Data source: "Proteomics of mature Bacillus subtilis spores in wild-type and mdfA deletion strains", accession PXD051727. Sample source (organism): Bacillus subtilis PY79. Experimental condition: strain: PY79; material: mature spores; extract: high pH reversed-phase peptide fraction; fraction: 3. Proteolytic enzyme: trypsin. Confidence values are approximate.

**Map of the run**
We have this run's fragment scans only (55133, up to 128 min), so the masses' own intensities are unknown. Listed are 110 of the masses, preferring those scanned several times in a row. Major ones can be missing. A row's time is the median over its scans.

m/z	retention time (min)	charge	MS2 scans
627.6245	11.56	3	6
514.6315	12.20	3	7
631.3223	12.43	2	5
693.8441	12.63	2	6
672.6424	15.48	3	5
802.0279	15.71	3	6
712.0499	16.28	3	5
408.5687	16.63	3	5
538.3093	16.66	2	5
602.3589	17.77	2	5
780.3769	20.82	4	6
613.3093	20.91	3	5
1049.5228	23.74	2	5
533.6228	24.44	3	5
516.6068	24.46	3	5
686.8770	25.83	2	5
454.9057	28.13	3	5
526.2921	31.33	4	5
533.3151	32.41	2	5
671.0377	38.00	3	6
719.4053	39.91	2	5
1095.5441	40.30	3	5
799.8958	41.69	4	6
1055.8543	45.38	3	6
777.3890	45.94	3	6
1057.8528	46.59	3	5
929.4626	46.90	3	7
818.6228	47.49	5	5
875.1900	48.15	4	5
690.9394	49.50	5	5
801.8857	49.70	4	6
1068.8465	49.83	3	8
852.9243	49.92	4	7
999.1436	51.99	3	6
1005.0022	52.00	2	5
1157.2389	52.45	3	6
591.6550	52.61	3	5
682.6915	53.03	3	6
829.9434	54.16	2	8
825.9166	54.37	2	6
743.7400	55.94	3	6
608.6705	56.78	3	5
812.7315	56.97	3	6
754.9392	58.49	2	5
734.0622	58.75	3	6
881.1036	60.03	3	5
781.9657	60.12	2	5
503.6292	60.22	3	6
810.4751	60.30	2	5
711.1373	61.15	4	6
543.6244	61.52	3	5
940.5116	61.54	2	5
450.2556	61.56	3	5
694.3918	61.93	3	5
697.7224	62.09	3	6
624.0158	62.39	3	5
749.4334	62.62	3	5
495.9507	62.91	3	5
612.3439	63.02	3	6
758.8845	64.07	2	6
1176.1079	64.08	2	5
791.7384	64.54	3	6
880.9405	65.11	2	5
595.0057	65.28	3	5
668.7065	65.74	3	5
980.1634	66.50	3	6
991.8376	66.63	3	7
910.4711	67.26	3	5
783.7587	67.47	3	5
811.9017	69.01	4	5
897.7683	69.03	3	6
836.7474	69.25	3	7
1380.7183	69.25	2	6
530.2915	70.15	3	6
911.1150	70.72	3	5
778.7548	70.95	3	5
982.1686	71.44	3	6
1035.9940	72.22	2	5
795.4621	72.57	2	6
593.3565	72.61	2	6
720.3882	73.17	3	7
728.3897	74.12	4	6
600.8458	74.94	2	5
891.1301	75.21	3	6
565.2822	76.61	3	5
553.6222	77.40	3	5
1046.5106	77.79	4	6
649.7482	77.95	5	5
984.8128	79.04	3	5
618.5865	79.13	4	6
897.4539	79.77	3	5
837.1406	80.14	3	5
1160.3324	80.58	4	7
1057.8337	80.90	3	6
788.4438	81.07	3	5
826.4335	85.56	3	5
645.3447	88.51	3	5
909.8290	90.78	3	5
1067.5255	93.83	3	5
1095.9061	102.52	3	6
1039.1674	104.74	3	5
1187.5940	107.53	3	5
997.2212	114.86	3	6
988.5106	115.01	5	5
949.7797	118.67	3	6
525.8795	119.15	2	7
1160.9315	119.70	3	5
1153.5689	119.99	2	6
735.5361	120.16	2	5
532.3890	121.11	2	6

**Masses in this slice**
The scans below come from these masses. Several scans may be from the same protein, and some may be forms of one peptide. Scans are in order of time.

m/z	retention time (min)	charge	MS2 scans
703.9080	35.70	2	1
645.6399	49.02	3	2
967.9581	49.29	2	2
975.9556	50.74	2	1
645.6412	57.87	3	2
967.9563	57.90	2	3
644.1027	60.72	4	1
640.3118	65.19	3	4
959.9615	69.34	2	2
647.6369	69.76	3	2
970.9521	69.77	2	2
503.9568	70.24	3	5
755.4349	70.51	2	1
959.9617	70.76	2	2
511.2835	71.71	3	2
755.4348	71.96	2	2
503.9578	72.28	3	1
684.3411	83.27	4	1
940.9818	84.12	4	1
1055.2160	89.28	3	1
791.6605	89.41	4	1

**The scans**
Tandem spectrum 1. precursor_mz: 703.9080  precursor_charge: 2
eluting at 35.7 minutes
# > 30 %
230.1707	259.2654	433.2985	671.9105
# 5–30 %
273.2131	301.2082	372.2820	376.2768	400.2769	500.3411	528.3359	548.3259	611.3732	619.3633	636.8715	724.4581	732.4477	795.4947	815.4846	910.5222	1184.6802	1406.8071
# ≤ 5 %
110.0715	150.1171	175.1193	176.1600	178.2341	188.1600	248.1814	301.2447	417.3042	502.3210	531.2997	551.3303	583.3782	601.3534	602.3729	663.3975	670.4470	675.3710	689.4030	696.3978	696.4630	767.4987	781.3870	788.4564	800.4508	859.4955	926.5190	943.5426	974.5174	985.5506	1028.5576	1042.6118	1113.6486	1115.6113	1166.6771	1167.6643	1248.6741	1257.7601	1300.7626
Best candidate: [TMT6plex]-AVQM[Oxidation]LAN[Deamidated]GK[TMT6plex]
Chance of being right: 99%
Could also be: nothing close
From: Glycine betaine transport ATP-binding protein OpuAA (opuAA, P46920)
Ion assignments:
y2	433.2985
prec-CH4SO 2+	671.9105
cleaved tag	230.1707
b1	301.2082
b7-CH4SO	910.5222
y3	548.3259
b2	400.2769
b3	528.3359
b4-CH4SO	611.3732
a2	372.2820
a1	273.2131
prec	1406.8071
y4	619.3633
b6-CH4SO	795.4947
y1	376.2768
b5-CH4SO	724.4581
y6-CH4SO	815.4846
a3	500.3411
y5	732.4477
y8-CH4SO	1042.6118
y7-CH4SO	943.5426
b4	675.3710
b7	974.5174
b6	859.4955
y3-NH3	531.2997
b5	788.4564
y4-H2O	601.3534

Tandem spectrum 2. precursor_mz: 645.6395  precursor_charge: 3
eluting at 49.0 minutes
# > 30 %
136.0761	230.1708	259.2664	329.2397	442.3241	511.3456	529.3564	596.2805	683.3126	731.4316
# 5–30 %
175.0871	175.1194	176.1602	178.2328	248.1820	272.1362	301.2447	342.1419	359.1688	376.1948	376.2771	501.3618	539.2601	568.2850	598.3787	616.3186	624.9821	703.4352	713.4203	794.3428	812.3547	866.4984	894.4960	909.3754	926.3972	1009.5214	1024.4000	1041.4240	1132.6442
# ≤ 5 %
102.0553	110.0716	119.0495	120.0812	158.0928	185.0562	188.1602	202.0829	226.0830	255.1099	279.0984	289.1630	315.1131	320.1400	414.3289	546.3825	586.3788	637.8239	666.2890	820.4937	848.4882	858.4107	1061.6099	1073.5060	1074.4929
Best candidate: [TMT6plex]-VISW[Oxidation]YDNESGYSNR
Chance of being right: 90%
Could also be: nothing close
From: Glyceraldehyde-3-phosphate dehydrogenase 1 (gapA, P09124)
Ion assignments:
immonium Y	136.0761
y6	683.3126
b3	529.3564
b1	329.2397
b4	731.4316
b2	442.3241
cleaved tag	230.1708
y5	596.2805
b3-H2O	511.3456
b6	1009.5214
b4-H2O	713.4203
y9	1041.4240
a1	301.2447
y3	376.1948
y1	175.1194
y8	926.3972
y7	812.3547
y9-NH3	1024.4000
y4	539.2601
y7-H2O	794.3428
y8-NH3	909.3754
y2-NH3	272.1362
a4	703.4352
b5	894.4960
y3-NH3	359.1688
a3	501.3618
a5	866.4984
immonium E	102.0553
y1-NH3	158.0928
a2	414.3289
int. YD	279.0984
y2	289.1630
int. SN	202.0829
y6-NH3	666.2890

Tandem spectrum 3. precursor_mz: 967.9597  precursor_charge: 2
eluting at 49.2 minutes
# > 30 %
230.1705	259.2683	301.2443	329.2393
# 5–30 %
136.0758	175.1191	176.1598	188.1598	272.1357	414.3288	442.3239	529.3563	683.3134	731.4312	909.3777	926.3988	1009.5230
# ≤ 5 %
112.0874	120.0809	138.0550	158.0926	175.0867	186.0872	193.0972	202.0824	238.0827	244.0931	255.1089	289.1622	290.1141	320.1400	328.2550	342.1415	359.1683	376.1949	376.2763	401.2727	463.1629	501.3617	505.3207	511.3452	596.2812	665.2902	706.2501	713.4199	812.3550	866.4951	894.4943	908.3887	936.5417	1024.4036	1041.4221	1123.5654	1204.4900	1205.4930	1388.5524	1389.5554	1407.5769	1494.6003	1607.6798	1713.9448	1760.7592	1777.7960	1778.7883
The same neutral mass as scan 2, at another charge and at about the same time. Shared peaks include that scan's y1, y2, y3, y5, y6, y7, y8 and y9.
Best candidate: [TMT6plex]-VISW[Oxidation]YDNESGYSNR
Chance of being right: 90%
Could also be: nothing close
From: Glyceraldehyde-3-phosphate dehydrogenase 1 (gapA, P09124)
Ion assignments:
cleaved tag	230.1705
b1	329.2393
a1	301.2443
y8	926.3988
b2	442.3239
immonium Y	136.0758
y6	683.3134
y1	175.1191
b3	529.3563
b4	731.4312
b6	1009.5230
y8-NH3	909.3777
y2-NH3	272.1357
a2	414.3288
y5	596.2812
int. SW[Oxidation]	290.1141
y3-NH3	359.1683
y11-H2O isotope	1389.5554
y7	812.3550
b3-H2O	511.3452
y11-H2O	1388.5524
y9	1041.4221
b4-H2O	713.4199
y1-NH3	158.0926
y10 isotope	1205.4930
a3	501.3617
y10	1204.4900
y2	289.1622
b5	894.4943
y3	376.1949
immonium R-NH3	112.0874
b7	1123.5654
a5	866.4951
y8-H2O	908.3887
y9-NH3	1024.4036
int. NE	244.0931
int. SN	202.0824

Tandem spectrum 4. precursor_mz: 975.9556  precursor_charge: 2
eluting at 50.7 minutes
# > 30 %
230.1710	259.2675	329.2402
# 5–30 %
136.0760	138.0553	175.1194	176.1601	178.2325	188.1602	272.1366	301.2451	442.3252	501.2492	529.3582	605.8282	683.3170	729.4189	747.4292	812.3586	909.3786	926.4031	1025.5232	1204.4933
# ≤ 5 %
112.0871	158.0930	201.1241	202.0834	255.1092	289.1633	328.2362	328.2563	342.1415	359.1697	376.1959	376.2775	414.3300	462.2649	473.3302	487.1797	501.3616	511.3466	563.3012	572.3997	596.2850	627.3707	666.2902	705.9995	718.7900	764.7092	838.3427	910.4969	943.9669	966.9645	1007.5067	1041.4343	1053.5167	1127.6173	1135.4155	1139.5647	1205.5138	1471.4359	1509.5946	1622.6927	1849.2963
Against scan 3, the neutral mass is about 15.99 Da heavier. Recurring here: that scan's y2, y3, y5, y6, y7, y8, y9 and y10. Moved by the same mass: scan 3's b4 to 747.4292, b5 to 910.4969, b6 to 1025.5232, b7 to 1139.5647.
Best candidate: [TMT6plex]-VISW[Dioxidation]YDNESGYSNR
Chance of being right: 90%
Could also be: nothing close
From: Glyceraldehyde-3-phosphate dehydrogenase 1 (gapA, P09124)
Ion assignments:
cleaved tag	230.1710
b1	329.2402
y8	926.4031
a1	301.2451
b2	442.3252
y6	683.3170
b3	529.3582
y1	175.1194
immonium Y	136.0760
y10	1204.4933
y7	812.3586
b6	1025.5232
b4-H2O	729.4189
b4	747.4292
y2-NH3	272.1366
y8-NH3	909.3786
y12	1509.5946
a2	414.3300
y1-NH3	158.0930
y9	1041.4343
b6-H2O	1007.5067
y13	1622.6927
y3	376.1959
prec-H2O 2+	966.9645
y5	596.2850
b7	1139.5647
y2	289.1633
a3	501.3616
b5	910.4969
y3-NH3	359.1697
int. SN	202.0834
y6-NH3	666.2902
b3-H2O	511.3466
int. IS	201.1241
immonium R-NH3	112.0871

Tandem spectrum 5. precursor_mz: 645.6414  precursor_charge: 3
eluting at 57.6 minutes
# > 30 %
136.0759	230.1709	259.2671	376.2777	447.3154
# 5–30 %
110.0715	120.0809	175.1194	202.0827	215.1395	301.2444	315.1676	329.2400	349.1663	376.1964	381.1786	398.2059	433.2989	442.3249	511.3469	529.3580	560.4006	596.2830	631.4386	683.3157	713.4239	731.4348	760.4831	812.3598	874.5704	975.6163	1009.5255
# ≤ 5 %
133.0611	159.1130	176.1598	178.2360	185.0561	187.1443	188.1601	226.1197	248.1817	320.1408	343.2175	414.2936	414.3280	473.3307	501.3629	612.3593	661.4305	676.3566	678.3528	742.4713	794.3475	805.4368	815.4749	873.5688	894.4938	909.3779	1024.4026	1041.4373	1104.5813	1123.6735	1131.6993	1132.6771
Same neutral mass as scan 3, in a different charge state, but 8 min later. The peaks in common include scan 3's b5, b6, y1, y3, y5, y6, y7 and y9.
Best candidate: [TMT6plex]-VISW[Oxidation]YDNESGYSNR
Chance of being right: 90%
Could also be: nothing close
From: Glyceraldehyde-3-phosphate dehydrogenase 1 (gapA, P09124)
Ion assignments:
cleaved tag	230.1709
immonium Y	136.0759
b3	529.3580
b1	329.2400
y6	683.3157
b4	731.4348
b2	442.3249
y5	596.2830
b3-H2O	511.3469
a1	301.2444
b4-H2O	713.4239
y1	175.1194
b6	1009.5255
y7	812.3598
y3	376.1964
a3	501.3629
y7-H2O	794.3475
y9-NH3	1024.4026
y9	1041.4373
y8-NH3	909.3779
a2	414.3280
b5	894.4938

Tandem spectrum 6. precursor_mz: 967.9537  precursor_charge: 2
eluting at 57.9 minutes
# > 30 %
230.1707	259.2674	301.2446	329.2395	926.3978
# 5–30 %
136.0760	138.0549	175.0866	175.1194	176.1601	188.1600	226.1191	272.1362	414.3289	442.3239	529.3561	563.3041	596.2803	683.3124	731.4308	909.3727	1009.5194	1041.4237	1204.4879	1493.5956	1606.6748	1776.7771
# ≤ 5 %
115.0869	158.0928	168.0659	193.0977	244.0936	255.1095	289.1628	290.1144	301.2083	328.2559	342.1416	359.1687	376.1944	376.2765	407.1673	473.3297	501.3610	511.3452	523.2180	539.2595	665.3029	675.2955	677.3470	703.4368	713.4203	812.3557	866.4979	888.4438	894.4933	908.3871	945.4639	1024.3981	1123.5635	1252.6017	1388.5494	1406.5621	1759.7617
The same neutral mass as scan 2, in a different charge state, but 9 min later. The peaks in common include that scan's y2, y3, y4, y5, y6, y7, y8 and y9.
Best candidate: [TMT6plex]-VISW[Oxidation]YDNESGYSNR
Chance of being right: 90%
Could also be: nothing close
From: Glyceraldehyde-3-phosphate dehydrogenase 1 (gapA, P09124)
Ion assignments:
cleaved tag	230.1707
b1	329.2395
y8	926.3978
a1	301.2446
b2	442.3239
y6	683.3124
immonium Y	136.0760
b3	529.3561
y1	175.1194
b6	1009.5194
b4	731.4308
y10	1204.4879
y8-NH3	909.3727
y9	1041.4237
y12	1493.5956
y13	1606.6748
a2	414.3289
y2-NH3	272.1362
y5	596.2803
b5	894.4933
b7	1123.5635
int. SW[Oxidation]	290.1144
y1-NH3	158.0928
y3-NH3	359.1687
b3-H2O	511.3452
b8	1252.6017
b4-H2O	713.4203
y7	812.3557
y11-H2O	1388.5494
y3	376.1944
y11	1406.5621
a4	703.4368
y8-H2O	908.3871
a3	501.3610
y9-NH3	1024.3981
a5	866.4979
y4	539.2595
int. NE	244.0936
y2	289.1628
y6-H2O	665.3029

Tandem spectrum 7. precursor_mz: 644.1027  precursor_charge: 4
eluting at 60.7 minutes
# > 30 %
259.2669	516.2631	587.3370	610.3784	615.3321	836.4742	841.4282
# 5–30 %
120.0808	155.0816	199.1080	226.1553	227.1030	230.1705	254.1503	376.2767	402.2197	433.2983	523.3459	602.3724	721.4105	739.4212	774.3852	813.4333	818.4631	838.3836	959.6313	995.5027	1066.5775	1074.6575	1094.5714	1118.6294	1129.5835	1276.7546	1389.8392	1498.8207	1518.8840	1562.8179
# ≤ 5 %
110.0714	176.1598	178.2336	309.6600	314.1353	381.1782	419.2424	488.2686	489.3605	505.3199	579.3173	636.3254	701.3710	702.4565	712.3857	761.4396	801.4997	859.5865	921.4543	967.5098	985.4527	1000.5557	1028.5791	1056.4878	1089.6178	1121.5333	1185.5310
Best candidate: [TMT6plex]-K[TMT6plex]DM[Oxidation]QDELLDLHDNVGK[TMT6plex]
Chance of being right: 90%
Could also be: nothing close
From: Glycine betaine transport ATP-binding protein OpuAA (opuAA, P46920)
Ion assignments:
y1	376.2767
cleaved tag	230.1705
b9-CH4SO	1498.8207
b9	1562.8179
y2	433.2983
b2	702.4565
immonium H	110.0714
y5	761.4396
b5-CH4SO	1028.5791

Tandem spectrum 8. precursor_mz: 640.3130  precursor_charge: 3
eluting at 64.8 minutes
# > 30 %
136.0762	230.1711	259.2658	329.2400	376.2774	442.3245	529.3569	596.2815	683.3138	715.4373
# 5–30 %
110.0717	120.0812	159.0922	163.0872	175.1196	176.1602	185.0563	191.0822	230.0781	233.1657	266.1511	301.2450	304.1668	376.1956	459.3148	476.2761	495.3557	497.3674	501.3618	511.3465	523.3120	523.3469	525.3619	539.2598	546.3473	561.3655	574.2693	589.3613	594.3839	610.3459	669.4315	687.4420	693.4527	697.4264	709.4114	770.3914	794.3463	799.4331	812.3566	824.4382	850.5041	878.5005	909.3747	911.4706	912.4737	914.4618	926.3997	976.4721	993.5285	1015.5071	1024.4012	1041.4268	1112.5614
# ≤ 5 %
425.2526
Relative to scan 6, the neutral mass is about 15.98 Da lighter. The peaks in common include that scan's y1, y3, y4, y5, y6, y7, y8 and y9. Moved by the same mass: that scan's b5 to 878.5005, b6 to 993.5285.
Best candidate: [TMT6plex]-VISWYDNESGYSNR
Chance of being right: 90%
Could also be: nothing close
From: Glyceraldehyde-3-phosphate dehydrogenase 1 (gapA, P09124)
Ion assignments:
immonium Y	136.0762
b3	529.3569
cleaved tag	230.1711
y6	683.3138
b1	329.2400
b2	442.3245
b4	715.4373
y5	596.2815
y9	1041.4268
a4	687.4420
b4-H2O	697.4264
b3-H2O	511.3465
y7	812.3566
immonium W	159.0922
y8	926.3997
a1	301.2450
y1	175.1196
y9-NH3	1024.4012
y3	376.1956
b5	878.5005
y4	539.2598
y7-H2O	794.3463
int. DN	230.0781
b6	993.5285
a3	501.3618
y8-NH3	909.3747
a5	850.5041

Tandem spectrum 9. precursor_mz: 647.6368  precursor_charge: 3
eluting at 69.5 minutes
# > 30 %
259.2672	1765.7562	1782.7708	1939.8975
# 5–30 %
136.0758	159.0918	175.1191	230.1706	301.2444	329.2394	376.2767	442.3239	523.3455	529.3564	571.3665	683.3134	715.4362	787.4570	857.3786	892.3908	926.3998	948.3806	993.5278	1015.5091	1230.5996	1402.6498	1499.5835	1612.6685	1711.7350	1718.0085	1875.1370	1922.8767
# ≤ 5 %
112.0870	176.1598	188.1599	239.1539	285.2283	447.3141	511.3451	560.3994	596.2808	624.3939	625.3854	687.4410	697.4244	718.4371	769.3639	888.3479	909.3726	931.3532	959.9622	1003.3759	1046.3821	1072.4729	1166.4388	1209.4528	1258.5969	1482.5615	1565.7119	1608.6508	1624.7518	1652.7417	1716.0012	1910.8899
Compared with scan 8, this peptide measures about 21.97 Da heavier. Shared peaks include scan 8's b1, b2, b3, b4, y1, y5, y6 and y8. Shifted by that mass: scan 8's b6 to 1015.5091.
Best candidate: [TMT6plex]-VISWYDNESGYSNR and a sodium ion in place of a proton (+21.982 Da), position not fixed by the fragments
Chance of being right: 90%
Could also be: nothing close
From: Glyceraldehyde-3-phosphate dehydrogenase 1 (gapA, P09124)
Ion assignments:
cleaved tag	230.1706
immonium Y	136.0758
y8	926.3998
y13	1612.6685
b3	529.3564
y1	175.1191
b1	329.2394
a8	1230.5996
y6	683.3134
b2	442.3239
b6	1015.5091
immonium W	159.0918
a1	301.2444
y12	1499.5835
b10	1402.6498
b4	715.4362
b8	1258.5969
y10-NH3	1209.4528
a12	1624.7518
y8-NH3	909.3726
y12-NH3	1482.5615
b11	1565.7119
b12	1652.7417
y9-NH3	1046.3821
a4	687.4410
b4-H2O	697.4244
b3-H2O	511.3451
immonium R-NH3	112.0870
y5	596.2808

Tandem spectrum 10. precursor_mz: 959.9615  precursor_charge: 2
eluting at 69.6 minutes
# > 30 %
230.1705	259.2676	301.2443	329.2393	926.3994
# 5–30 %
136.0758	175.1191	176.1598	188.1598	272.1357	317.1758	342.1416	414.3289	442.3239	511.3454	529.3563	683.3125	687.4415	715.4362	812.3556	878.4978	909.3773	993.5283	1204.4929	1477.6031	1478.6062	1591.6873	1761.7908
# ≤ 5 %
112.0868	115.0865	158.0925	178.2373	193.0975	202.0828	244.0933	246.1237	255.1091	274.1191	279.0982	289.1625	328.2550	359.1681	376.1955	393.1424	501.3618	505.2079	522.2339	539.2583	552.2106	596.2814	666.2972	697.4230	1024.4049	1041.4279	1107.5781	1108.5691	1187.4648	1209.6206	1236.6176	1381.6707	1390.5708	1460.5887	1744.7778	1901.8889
Same neutral mass as scan 8, in a different charge state, but 5 min later. The peaks in common include scan 8's y1, y3, y4, y5, y6, y7, y8 and y9.
Best candidate: [TMT6plex]-VISWYDNESGYSNR
Chance of being right: 99%
Could also be: nothing close
From: Glyceraldehyde-3-phosphate dehydrogenase 1 (gapA, P09124)
Ion assignments:
cleaved tag	230.1705
b1	329.2393
a1	301.2443
y8	926.3994
b2	442.3239
b3	529.3563
y6	683.3125
immonium Y	136.0758
y1	175.1191
b6	993.5283
b4	715.4362
y8-NH3	909.3773
y2-NH3	272.1357
a4	687.4415
y7	812.3556
b3-H2O	511.3454
y10	1204.4929
a2	414.3289
b5	878.4978
y12	1477.6031
y9	1041.4279
y1-NH3	158.0925
b4-H2O	697.4230
y5	596.2814
int. SW	274.1191
y3-NH3	359.1681
y11	1390.5708
b8	1236.6176
y3	376.1955
y4	539.2583
a3	501.3618
y9-NH3	1024.4049
y12-NH3	1460.5887
int. SW-CO	246.1237
int. NE	244.0933
y2	289.1625
int. SN	202.0828
immonium R-NH3	112.0868
int. SWYD	552.2106
b7	1107.5781
y10-NH3	1187.4648
int. YDN	393.1424
int. YD	279.0982
y4-NH3	522.2339

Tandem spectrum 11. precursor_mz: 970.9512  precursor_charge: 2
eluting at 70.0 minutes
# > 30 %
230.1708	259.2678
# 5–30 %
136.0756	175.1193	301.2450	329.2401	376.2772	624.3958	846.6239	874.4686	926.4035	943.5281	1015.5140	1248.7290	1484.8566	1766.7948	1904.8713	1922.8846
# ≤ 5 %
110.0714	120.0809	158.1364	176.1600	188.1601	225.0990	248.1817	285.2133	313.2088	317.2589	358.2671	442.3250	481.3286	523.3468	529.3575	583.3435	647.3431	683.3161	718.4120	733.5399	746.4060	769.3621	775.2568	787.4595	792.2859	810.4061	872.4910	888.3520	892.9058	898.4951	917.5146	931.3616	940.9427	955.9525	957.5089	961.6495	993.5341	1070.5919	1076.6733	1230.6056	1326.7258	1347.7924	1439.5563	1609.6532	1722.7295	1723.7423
Best candidate: [TMT6plex]-VISWYDNESGYSNR, carrying a sodium ion in place of a proton (+21.982 Da) at an undetermined site
Chance of being right: 40%
Could also be: another sequence or form (60%)
From: Glyceraldehyde-3-phosphate dehydrogenase 1 (gapA, P09124), if the peptide is right
Ion assignments:
cleaved tag	230.1708
b1	329.2401
b6	1015.5140
a1	301.2450
immonium Y	136.0756
y1	175.1193
b13	1766.7948
y8	926.4035
b2	442.3250
y6	683.3161
b3	529.3575

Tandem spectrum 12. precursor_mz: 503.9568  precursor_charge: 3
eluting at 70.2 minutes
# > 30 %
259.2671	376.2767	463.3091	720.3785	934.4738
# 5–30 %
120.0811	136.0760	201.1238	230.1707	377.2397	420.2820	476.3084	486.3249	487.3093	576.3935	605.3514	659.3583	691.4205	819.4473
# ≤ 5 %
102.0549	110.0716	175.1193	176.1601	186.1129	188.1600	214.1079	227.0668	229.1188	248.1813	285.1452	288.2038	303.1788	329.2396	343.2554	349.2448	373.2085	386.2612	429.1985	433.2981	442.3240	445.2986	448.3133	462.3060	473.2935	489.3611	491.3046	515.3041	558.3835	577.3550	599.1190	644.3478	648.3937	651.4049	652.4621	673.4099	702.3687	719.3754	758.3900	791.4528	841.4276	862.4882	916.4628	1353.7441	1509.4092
Best candidate: [TMT6plex]-FVEDVDLSK[TMT6plex]
Chance of being right: 99%
Could also be: nothing close
From: Glycine betaine transport ATP-binding protein OpuAA (opuAA, P46920)
Ion assignments:
b4	720.3785
y2	463.3091
b6	934.4738
y1	376.2767
cleaved tag	230.1707
b2	476.3084
b3	605.3514
y3	576.3935
b1	377.2397
y4	691.4205
int. LS	201.1238
immonium F	120.0811
b5	819.4473
a1	349.2448
a2	448.3133
b4-H2O	702.3687
y4-H2O	673.4099
immonium E	102.0549
a3	577.3550
y2-H2O	445.2986
a5	791.4528
b6-H2O	916.4628
y3-H2O	558.3835
int. VE	229.1188

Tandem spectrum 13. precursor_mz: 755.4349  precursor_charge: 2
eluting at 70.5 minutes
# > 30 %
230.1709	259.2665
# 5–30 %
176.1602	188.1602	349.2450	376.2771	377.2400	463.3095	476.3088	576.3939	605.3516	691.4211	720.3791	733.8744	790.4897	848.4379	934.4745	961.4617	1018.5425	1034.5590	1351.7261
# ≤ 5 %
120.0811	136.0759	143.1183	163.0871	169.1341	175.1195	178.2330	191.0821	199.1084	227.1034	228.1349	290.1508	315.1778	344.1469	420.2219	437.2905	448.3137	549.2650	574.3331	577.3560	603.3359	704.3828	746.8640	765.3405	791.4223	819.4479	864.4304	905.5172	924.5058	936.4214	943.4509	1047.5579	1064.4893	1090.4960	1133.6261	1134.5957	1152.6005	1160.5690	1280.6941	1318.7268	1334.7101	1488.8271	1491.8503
Same neutral mass as scan 12, in a different charge state and at about the same time. The peaks in common include that scan's b3, b4, b5, b6, y1, y2, y3 and y4.
Best candidate: [TMT6plex]-FVEDVDLSK[TMT6plex]
Chance of being right: 99%
Could also be: nothing close
From: Glycine betaine transport ATP-binding protein OpuAA (opuAA, P46920)
Ion assignments:
cleaved tag	230.1709
b4	720.3791
b6	934.4745
b1	377.2400
y3	576.3939
y1	376.2771
a1	349.2450
y2	463.3095
b2	476.3088
y5	790.4897
y4	691.4211
b3	605.3516
y7	1034.5590
y8	1133.6261
b5	819.4479
y6	905.5172
b7	1047.5579
a2	448.3137
immonium F	120.0811
b8	1134.5957
a3	577.3560
int. VED	344.1469

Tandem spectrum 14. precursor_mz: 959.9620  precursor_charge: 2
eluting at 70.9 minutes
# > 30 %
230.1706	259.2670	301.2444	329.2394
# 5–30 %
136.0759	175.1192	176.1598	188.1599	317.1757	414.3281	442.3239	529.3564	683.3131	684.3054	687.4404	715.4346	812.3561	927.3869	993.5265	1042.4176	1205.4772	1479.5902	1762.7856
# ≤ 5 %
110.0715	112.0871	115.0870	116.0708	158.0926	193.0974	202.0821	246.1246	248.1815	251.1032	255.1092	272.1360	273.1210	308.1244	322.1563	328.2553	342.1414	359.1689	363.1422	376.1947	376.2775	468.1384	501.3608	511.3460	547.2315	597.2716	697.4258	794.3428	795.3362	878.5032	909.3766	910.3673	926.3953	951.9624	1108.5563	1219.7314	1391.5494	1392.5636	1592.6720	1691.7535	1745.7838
Same precursor as scan 10. The peaks in common include that scan's b4, b5, b6, y1, y3, y6, y7 and y8.
Best candidate: [TMT6plex]-VISWYDNESGYSNR
Chance of being right: 99%
Could also be: nothing close
From: Glyceraldehyde-3-phosphate dehydrogenase 1 (gapA, P09124)
Ion assignments:
cleaved tag	230.1706
b1	329.2394
a1	301.2444
y1	175.1192
b2	442.3239
b3	529.3564
y7	812.3561
immonium Y	136.0759
b6	993.5265
b4	715.4346
y6	683.3131
a4	687.4404
a2	414.3281
b3-H2O	511.3460
y2-NH3	272.1360
y1-NH3	158.0926
b4-H2O	697.4258
y3-NH3	359.1689
y8	926.3953
a3	501.3608
immonium R-NH3	112.0871
y8-NH3	909.3766
y3	376.1947
b5	878.5032
y7-NH3	795.3362
int. YS	251.1032
y7-H2O	794.3428
int. SN	202.0821
int. SGY	308.1244

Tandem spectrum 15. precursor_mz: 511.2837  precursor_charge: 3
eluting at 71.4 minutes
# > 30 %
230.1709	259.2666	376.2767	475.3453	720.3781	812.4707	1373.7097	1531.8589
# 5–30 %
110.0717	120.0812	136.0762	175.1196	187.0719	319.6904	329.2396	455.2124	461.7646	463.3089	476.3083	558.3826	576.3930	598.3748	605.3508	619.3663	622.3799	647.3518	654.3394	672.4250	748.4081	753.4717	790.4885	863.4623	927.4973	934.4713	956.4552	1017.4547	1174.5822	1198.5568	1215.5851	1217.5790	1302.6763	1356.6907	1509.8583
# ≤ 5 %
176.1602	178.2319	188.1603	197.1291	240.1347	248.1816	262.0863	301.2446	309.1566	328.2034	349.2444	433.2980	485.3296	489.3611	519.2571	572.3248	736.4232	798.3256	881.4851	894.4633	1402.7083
Relative to scan 13, this peptide measures about 21.97 Da heavier. Recurring here: that scan's b2, b3, b4, y1, y2 and y3. Moved by the same mass: scan 13's b6 to 956.4552, y5 to 812.4707, y6 to 927.4973.
Best candidate: [TMT6plex]-FVEDVDLSK[TMT6plex], carrying a sodium ion in place of a proton (+21.982 Da) at an undetermined site
Chance of being right: 90%
Could also be: nothing close
From: Glycine betaine transport ATP-binding protein OpuAA (opuAA, P46920)
Ion assignments:
y1	376.2767
y5	812.4707
cleaved tag	230.1709
b4	720.3781
y3	576.3930
b6	956.4552
y3-H2O	558.3826
y6	927.4973
immonium F	120.0812
b3	605.3508
y2	463.3089
b2	476.3083
a1	349.2444

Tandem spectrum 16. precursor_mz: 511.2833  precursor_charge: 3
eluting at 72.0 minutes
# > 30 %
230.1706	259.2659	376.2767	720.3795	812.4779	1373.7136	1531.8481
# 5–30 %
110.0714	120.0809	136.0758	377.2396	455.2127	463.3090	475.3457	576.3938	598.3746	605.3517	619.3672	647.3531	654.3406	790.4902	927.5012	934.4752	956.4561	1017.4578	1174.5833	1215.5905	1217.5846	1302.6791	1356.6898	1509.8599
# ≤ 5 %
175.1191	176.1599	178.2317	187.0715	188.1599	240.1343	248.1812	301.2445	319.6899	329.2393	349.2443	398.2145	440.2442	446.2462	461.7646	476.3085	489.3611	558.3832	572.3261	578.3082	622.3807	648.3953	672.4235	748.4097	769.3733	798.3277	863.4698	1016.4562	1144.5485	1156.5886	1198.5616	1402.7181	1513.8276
Same precursor as scan 15. The peaks in common include that scan's b3, b4, b6, y1, y2, y3, y5 and y6.
Best candidate: [TMT6plex]-FVEDVDLSK[TMT6plex] and a sodium ion in place of a proton (+21.982 Da), position not fixed by the fragments
Chance of being right: 90%
Could also be: nothing close
From: Glycine betaine transport ATP-binding protein OpuAA (opuAA, P46920)
Ion assignments:
prec	1531.8481
y5	812.4779
cleaved tag	230.1706
y1	376.2767
b4	720.3795
y3	576.3938
b6	956.4561
immonium F	120.0809
b1	377.2396
y6	927.5012
b3	605.3517
y2	463.3090
b2	476.3085
y3-H2O	558.3832
a1	349.2443
y8 2+	578.3082

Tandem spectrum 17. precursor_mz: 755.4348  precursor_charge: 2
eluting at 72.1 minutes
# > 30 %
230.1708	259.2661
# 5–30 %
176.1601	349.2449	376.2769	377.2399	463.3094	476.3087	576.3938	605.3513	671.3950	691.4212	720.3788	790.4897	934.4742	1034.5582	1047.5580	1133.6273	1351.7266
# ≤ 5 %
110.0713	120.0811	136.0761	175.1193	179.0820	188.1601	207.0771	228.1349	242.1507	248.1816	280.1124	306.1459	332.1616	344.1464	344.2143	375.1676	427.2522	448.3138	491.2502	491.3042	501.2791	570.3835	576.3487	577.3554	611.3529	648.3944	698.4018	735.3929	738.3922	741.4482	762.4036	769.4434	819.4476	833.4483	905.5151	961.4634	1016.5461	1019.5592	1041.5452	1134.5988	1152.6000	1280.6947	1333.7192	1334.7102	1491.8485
The same precursor as scan 13, but 2 min later. Recurring here: that scan's y1, y2, y3, y4, y5, y6, y7 and y8.
Best candidate: [TMT6plex]-FVEDVDLSK[TMT6plex]
Chance of being right: 99%
Could also be: nothing close
From: Glycine betaine transport ATP-binding protein OpuAA (opuAA, P46920)
Ion assignments:
cleaved tag	230.1708
b4	720.3788
b6	934.4742
b1	377.2399
y3	576.3938
y1	376.2769
y2	463.3094
a1	349.2449
y5	790.4897
b2	476.3087
b3	605.3513
y4	691.4212
y7	1034.5582
b7	1047.5580
y8	1133.6273
y6	905.5151
b5	819.4476
a2	448.3138
b8	1134.5988
immonium F	120.0811
a7	1019.5592
a3	577.3554
y7-H2O	1016.5461
int. VED	344.1464

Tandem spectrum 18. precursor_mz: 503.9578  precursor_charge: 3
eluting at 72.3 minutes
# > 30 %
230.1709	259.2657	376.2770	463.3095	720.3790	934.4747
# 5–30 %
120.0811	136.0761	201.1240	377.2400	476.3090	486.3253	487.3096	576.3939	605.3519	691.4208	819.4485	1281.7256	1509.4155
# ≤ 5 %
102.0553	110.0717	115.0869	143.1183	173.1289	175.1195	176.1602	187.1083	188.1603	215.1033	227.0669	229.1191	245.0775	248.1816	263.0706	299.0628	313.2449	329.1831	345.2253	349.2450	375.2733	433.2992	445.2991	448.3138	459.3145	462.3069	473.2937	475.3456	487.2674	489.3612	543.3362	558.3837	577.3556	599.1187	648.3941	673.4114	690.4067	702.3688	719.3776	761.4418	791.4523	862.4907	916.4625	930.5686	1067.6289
The same precursor as scan 12, but 2 min later. Recurring here: that scan's b3, b4, b5, b6, y1, y2, y3 and y4.
Best candidate: [TMT6plex]-FVEDVDLSK[TMT6plex]
Chance of being right: 99%
Could also be: nothing close
From: Glycine betaine transport ATP-binding protein OpuAA (opuAA, P46920)
Ion assignments:
b4	720.3790
y2	463.3095
b6	934.4747
y1	376.2770
cleaved tag	230.1709
b3	605.3519
b2	476.3090
y4	691.4208
y3	576.3939
b1	377.2400
int. LS	201.1240
immonium F	120.0811
b5	819.4485
a1	349.2450
int. DV-CO	187.1083
a2	448.3138
b4-H2O	702.3688
y4-H2O	673.4114
int. DV	215.1033
y3-H2O	558.3837
a3	577.3556
y2-H2O	445.2991
immonium E	102.0553
a5	791.4523
b6-H2O	916.4625
int. LS-CO	173.1289
int. ED-H2O	227.0669
int. ED	245.0775
int. VE	229.1191

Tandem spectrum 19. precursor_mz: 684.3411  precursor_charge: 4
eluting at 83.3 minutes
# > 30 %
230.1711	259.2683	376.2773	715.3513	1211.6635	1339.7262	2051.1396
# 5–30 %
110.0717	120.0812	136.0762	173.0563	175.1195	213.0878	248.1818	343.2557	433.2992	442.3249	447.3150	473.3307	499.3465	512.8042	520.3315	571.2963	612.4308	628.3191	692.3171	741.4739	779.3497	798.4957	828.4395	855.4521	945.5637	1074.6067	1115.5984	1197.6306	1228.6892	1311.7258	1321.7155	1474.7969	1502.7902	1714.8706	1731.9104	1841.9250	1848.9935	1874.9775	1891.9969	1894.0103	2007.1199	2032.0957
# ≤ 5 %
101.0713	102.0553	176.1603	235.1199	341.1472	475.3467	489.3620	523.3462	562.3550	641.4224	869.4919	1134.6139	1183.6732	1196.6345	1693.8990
Best candidate: [TMT6plex]-LVGLEGFEHQYPDQLSGGM[Oxidation]QQR
Chance of being right: 99%
Could also be: nothing close
From: Glycine betaine transport ATP-binding protein OpuAA (opuAA, P46920)
Ion assignments:
b10	1339.7262
cleaved tag	230.1711
y7-CH4SO	715.3513
b9	1211.6635
b8	1074.6067
b11	1502.7902
immonium H	110.0717
y7	779.3497
y6-CH4SO	628.3191
b13	1714.8706
immonium Y	136.0762
immonium F	120.0812
a10	1311.7258
b3	499.3465
y6	692.3171
b6	798.4957
a11	1474.7969
b5	741.4739
b4	612.4308
b1	343.2557
y8-CH4SO	828.4395
y1	175.1195
y5-CH4SO	571.2963
b7	945.5637
b2	442.3249
b10-H2O	1321.7155
a9	1183.6732
immonium E	102.0553
immonium Q	101.0713
int. PDQ	341.1472

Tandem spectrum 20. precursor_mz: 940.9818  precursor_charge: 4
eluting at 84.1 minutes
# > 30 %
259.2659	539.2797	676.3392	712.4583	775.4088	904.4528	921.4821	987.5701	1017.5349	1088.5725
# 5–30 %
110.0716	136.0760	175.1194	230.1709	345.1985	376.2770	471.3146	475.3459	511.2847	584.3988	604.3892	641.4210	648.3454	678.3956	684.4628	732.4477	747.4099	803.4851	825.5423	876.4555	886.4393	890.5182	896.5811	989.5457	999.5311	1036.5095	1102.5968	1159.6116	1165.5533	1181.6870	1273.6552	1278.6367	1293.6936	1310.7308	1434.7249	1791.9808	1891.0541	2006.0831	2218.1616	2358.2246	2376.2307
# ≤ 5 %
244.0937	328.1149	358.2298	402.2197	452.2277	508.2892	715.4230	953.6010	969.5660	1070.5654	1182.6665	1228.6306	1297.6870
Best candidate: [TMT6plex]-GALIGALAGNNEYINAEGTNEQTQDPSAQEVK[TMT6plex]
Chance of being right: 99%
Could also be: nothing close
From: Glycine betaine transport ATP-binding protein OpuAA (opuAA, P46920)
Ion assignments:
b6	712.4583
y7	987.5701
b7	825.5423
y1	376.2770
cleaved tag	230.1709
b5	641.4210
b8	896.5811
b3	471.3146
y2	475.3459
b12	1310.7308
y3	604.3892
b4	584.3988
y4	732.4477
a6	684.4628
immonium Y	136.0760
y5	803.4851
b11	1181.6870
y8	1102.5968
b12-NH3	1293.6936
y6	890.5182
b9	953.6010
b2	358.2298
y7-H2O	969.5660
y4-NH3	715.4230

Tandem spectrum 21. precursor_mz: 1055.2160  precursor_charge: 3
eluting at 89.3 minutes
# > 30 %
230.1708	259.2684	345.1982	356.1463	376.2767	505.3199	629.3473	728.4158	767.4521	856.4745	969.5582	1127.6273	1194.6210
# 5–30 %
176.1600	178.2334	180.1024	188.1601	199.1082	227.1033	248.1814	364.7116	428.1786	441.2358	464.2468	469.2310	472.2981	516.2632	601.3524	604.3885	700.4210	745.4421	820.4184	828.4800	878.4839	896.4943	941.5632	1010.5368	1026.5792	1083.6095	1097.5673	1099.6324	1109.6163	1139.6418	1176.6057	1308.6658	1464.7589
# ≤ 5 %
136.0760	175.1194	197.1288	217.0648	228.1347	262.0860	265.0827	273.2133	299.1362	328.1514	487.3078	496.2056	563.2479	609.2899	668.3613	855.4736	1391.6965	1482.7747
Best candidate: [TMT6plex]-DGNIVQIGTPEEILM[Oxidation]NPSNEYVEK[TMT6plex]
Chance of being right: 99%
Could also be: nothing close
From: Glycine betaine transport ATP-binding protein OpuAA (opuAA, P46920)
Ion assignments:
b6	856.4745
b5	728.4158
b4	629.3473
y8	1194.6210
cleaved tag	230.1708
int. PEE	356.1463
b7	969.5582
b9	1127.6273
y2	505.3199
y4	767.4521
y1	376.2767
b1	345.1982
y3	604.3885
a4	601.3524
b8	1026.5792
int. PE	227.1033
b3	516.2632
y9	1308.6658
a9	1099.6324
y6	1010.5368
y5	896.4943
b9-H2O	1109.6163
a6	828.4800
a5	700.4210
y7	1097.5673
int. PEEI	469.2310
b12-H2O	1464.7589
int. TP	199.1082
a7	941.5632
y5-H2O	878.4839
y8-H2O	1176.6057
int. PSNE	428.1786
y10-CH4SO	1391.6965
int. NPS	299.1362
int. TPE	328.1514
int. M[Oxidation]N	262.0860
immonium Y	136.0760
b12	1482.7747
int. NI	228.1347
y2-H2O	487.3078

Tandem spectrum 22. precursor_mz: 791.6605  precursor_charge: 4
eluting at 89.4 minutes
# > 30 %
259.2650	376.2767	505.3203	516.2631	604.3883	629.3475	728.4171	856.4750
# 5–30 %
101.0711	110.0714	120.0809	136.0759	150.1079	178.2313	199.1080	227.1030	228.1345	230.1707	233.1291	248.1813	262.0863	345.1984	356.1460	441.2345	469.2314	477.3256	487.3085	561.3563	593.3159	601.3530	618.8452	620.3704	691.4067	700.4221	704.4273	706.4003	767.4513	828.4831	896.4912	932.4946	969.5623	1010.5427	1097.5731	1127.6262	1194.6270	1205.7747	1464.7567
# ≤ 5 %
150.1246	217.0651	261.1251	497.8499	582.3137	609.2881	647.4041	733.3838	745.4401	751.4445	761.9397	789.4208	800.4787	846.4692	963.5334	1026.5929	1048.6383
Same neutral mass as scan 21, at another charge and at about the same time. The peaks in common include scan 21's y1, y2, y3, y4, y5, y6, y7 and y8.
Best candidate: [TMT6plex]-DGNIVQIGTPEEILM[Oxidation]NPSNEYVEK[TMT6plex]
Chance of being right: 99%
Could also be: nothing close
From: Glycine betaine transport ATP-binding protein OpuAA (opuAA, P46920)
Ion assignments:
b4	629.3475
b5	728.4171
b6	856.4750
y2	505.3203
y1	376.2767
b3	516.2631
y3	604.3883
cleaved tag	230.1707
y4	767.4513
y8	1194.6270
int. PEE	356.1460
a4	601.3530
immonium Y	136.0759
y6	1010.5427
int. PE	227.1030
y7	1097.5731
b12-H2O	1464.7567
b7	969.5623
b9	1127.6262
b1	345.1984
int. TP	199.1080
a6	828.4831
int. PEEI	469.2314
a5	700.4221
immonium Q	101.0711
int. NI	228.1345
y2-H2O	487.3085
y5	896.4912
int. M[Oxidation]N	262.0863
int. LM[Oxidation]	261.1251
int. PEEIL	582.3137

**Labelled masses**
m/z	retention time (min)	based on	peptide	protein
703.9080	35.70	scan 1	[TMT6plex]-AVQM[Oxidation]LAN[Deamidated]GK[TMT6plex]	opuAA
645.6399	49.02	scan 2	[TMT6plex]-VISW[Oxidation]YDNESGYSNR	gapA
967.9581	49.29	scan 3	[TMT6plex]-VISW[Oxidation]YDNESGYSNR	gapA
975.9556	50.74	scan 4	[TMT6plex]-VISW[Dioxidation]YDNESGYSNR	gapA
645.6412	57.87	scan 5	[TMT6plex]-VISW[Oxidation]YDNESGYSNR	gapA
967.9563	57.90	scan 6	[TMT6plex]-VISW[Oxidation]YDNESGYSNR	gapA
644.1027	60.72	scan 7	[TMT6plex]-K[TMT6plex]DM[Oxidation]QDELLDLHDNVGK[TMT6plex]	opuAA
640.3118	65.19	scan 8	[TMT6plex]-VISWYDNESGYSNR	gapA
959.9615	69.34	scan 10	[TMT6plex]-VISWYDNESGYSNR	gapA
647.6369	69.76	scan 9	[TMT6plex]-VISWYDNESGYSNR + a sodium ion in place of a proton (+21.982 Da) (site open)	gapA
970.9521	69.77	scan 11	[TMT6plex]-VISWYDNESGYSNR + a sodium ion in place of a proton (+21.982 Da) (site open) (only a guess)	gapA, if the peptide is right
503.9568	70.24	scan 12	[TMT6plex]-FVEDVDLSK[TMT6plex]	opuAA
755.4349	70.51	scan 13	[TMT6plex]-FVEDVDLSK[TMT6plex]	opuAA
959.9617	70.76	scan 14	[TMT6plex]-VISWYDNESGYSNR	gapA
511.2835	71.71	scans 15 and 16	[TMT6plex]-FVEDVDLSK[TMT6plex] with a sodium ion in place of a proton (+21.982 Da) (unlocalised)	opuAA
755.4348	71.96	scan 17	[TMT6plex]-FVEDVDLSK[TMT6plex]	opuAA
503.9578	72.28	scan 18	[TMT6plex]-FVEDVDLSK[TMT6plex]	opuAA
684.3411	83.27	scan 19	[TMT6plex]-LVGLEGFEHQYPDQLSGGM[Oxidation]QQR	opuAA
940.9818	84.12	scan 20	[TMT6plex]-GALIGALAGNNEYINAEGTNEQTQDPSAQEVK[TMT6plex]	opuAA
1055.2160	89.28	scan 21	[TMT6plex]-DGNIVQIGTPEEILM[Oxidation]NPSNEYVEK[TMT6plex]	opuAA
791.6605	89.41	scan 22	[TMT6plex]-DGNIVQIGTPEEILM[Oxidation]NPSNEYVEK[TMT6plex]	opuAA

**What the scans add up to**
- Scans 1, 7, 12, 13, 15, 16, 17, 18, 19, 20, 21 and 22: 6 peptides of Glycine betaine transport ATP-binding protein OpuAA (opuAA, P46920). These scans cover residues 26-34, 156-177, 206-221, 245-277 and 387-418 of its 418 residues.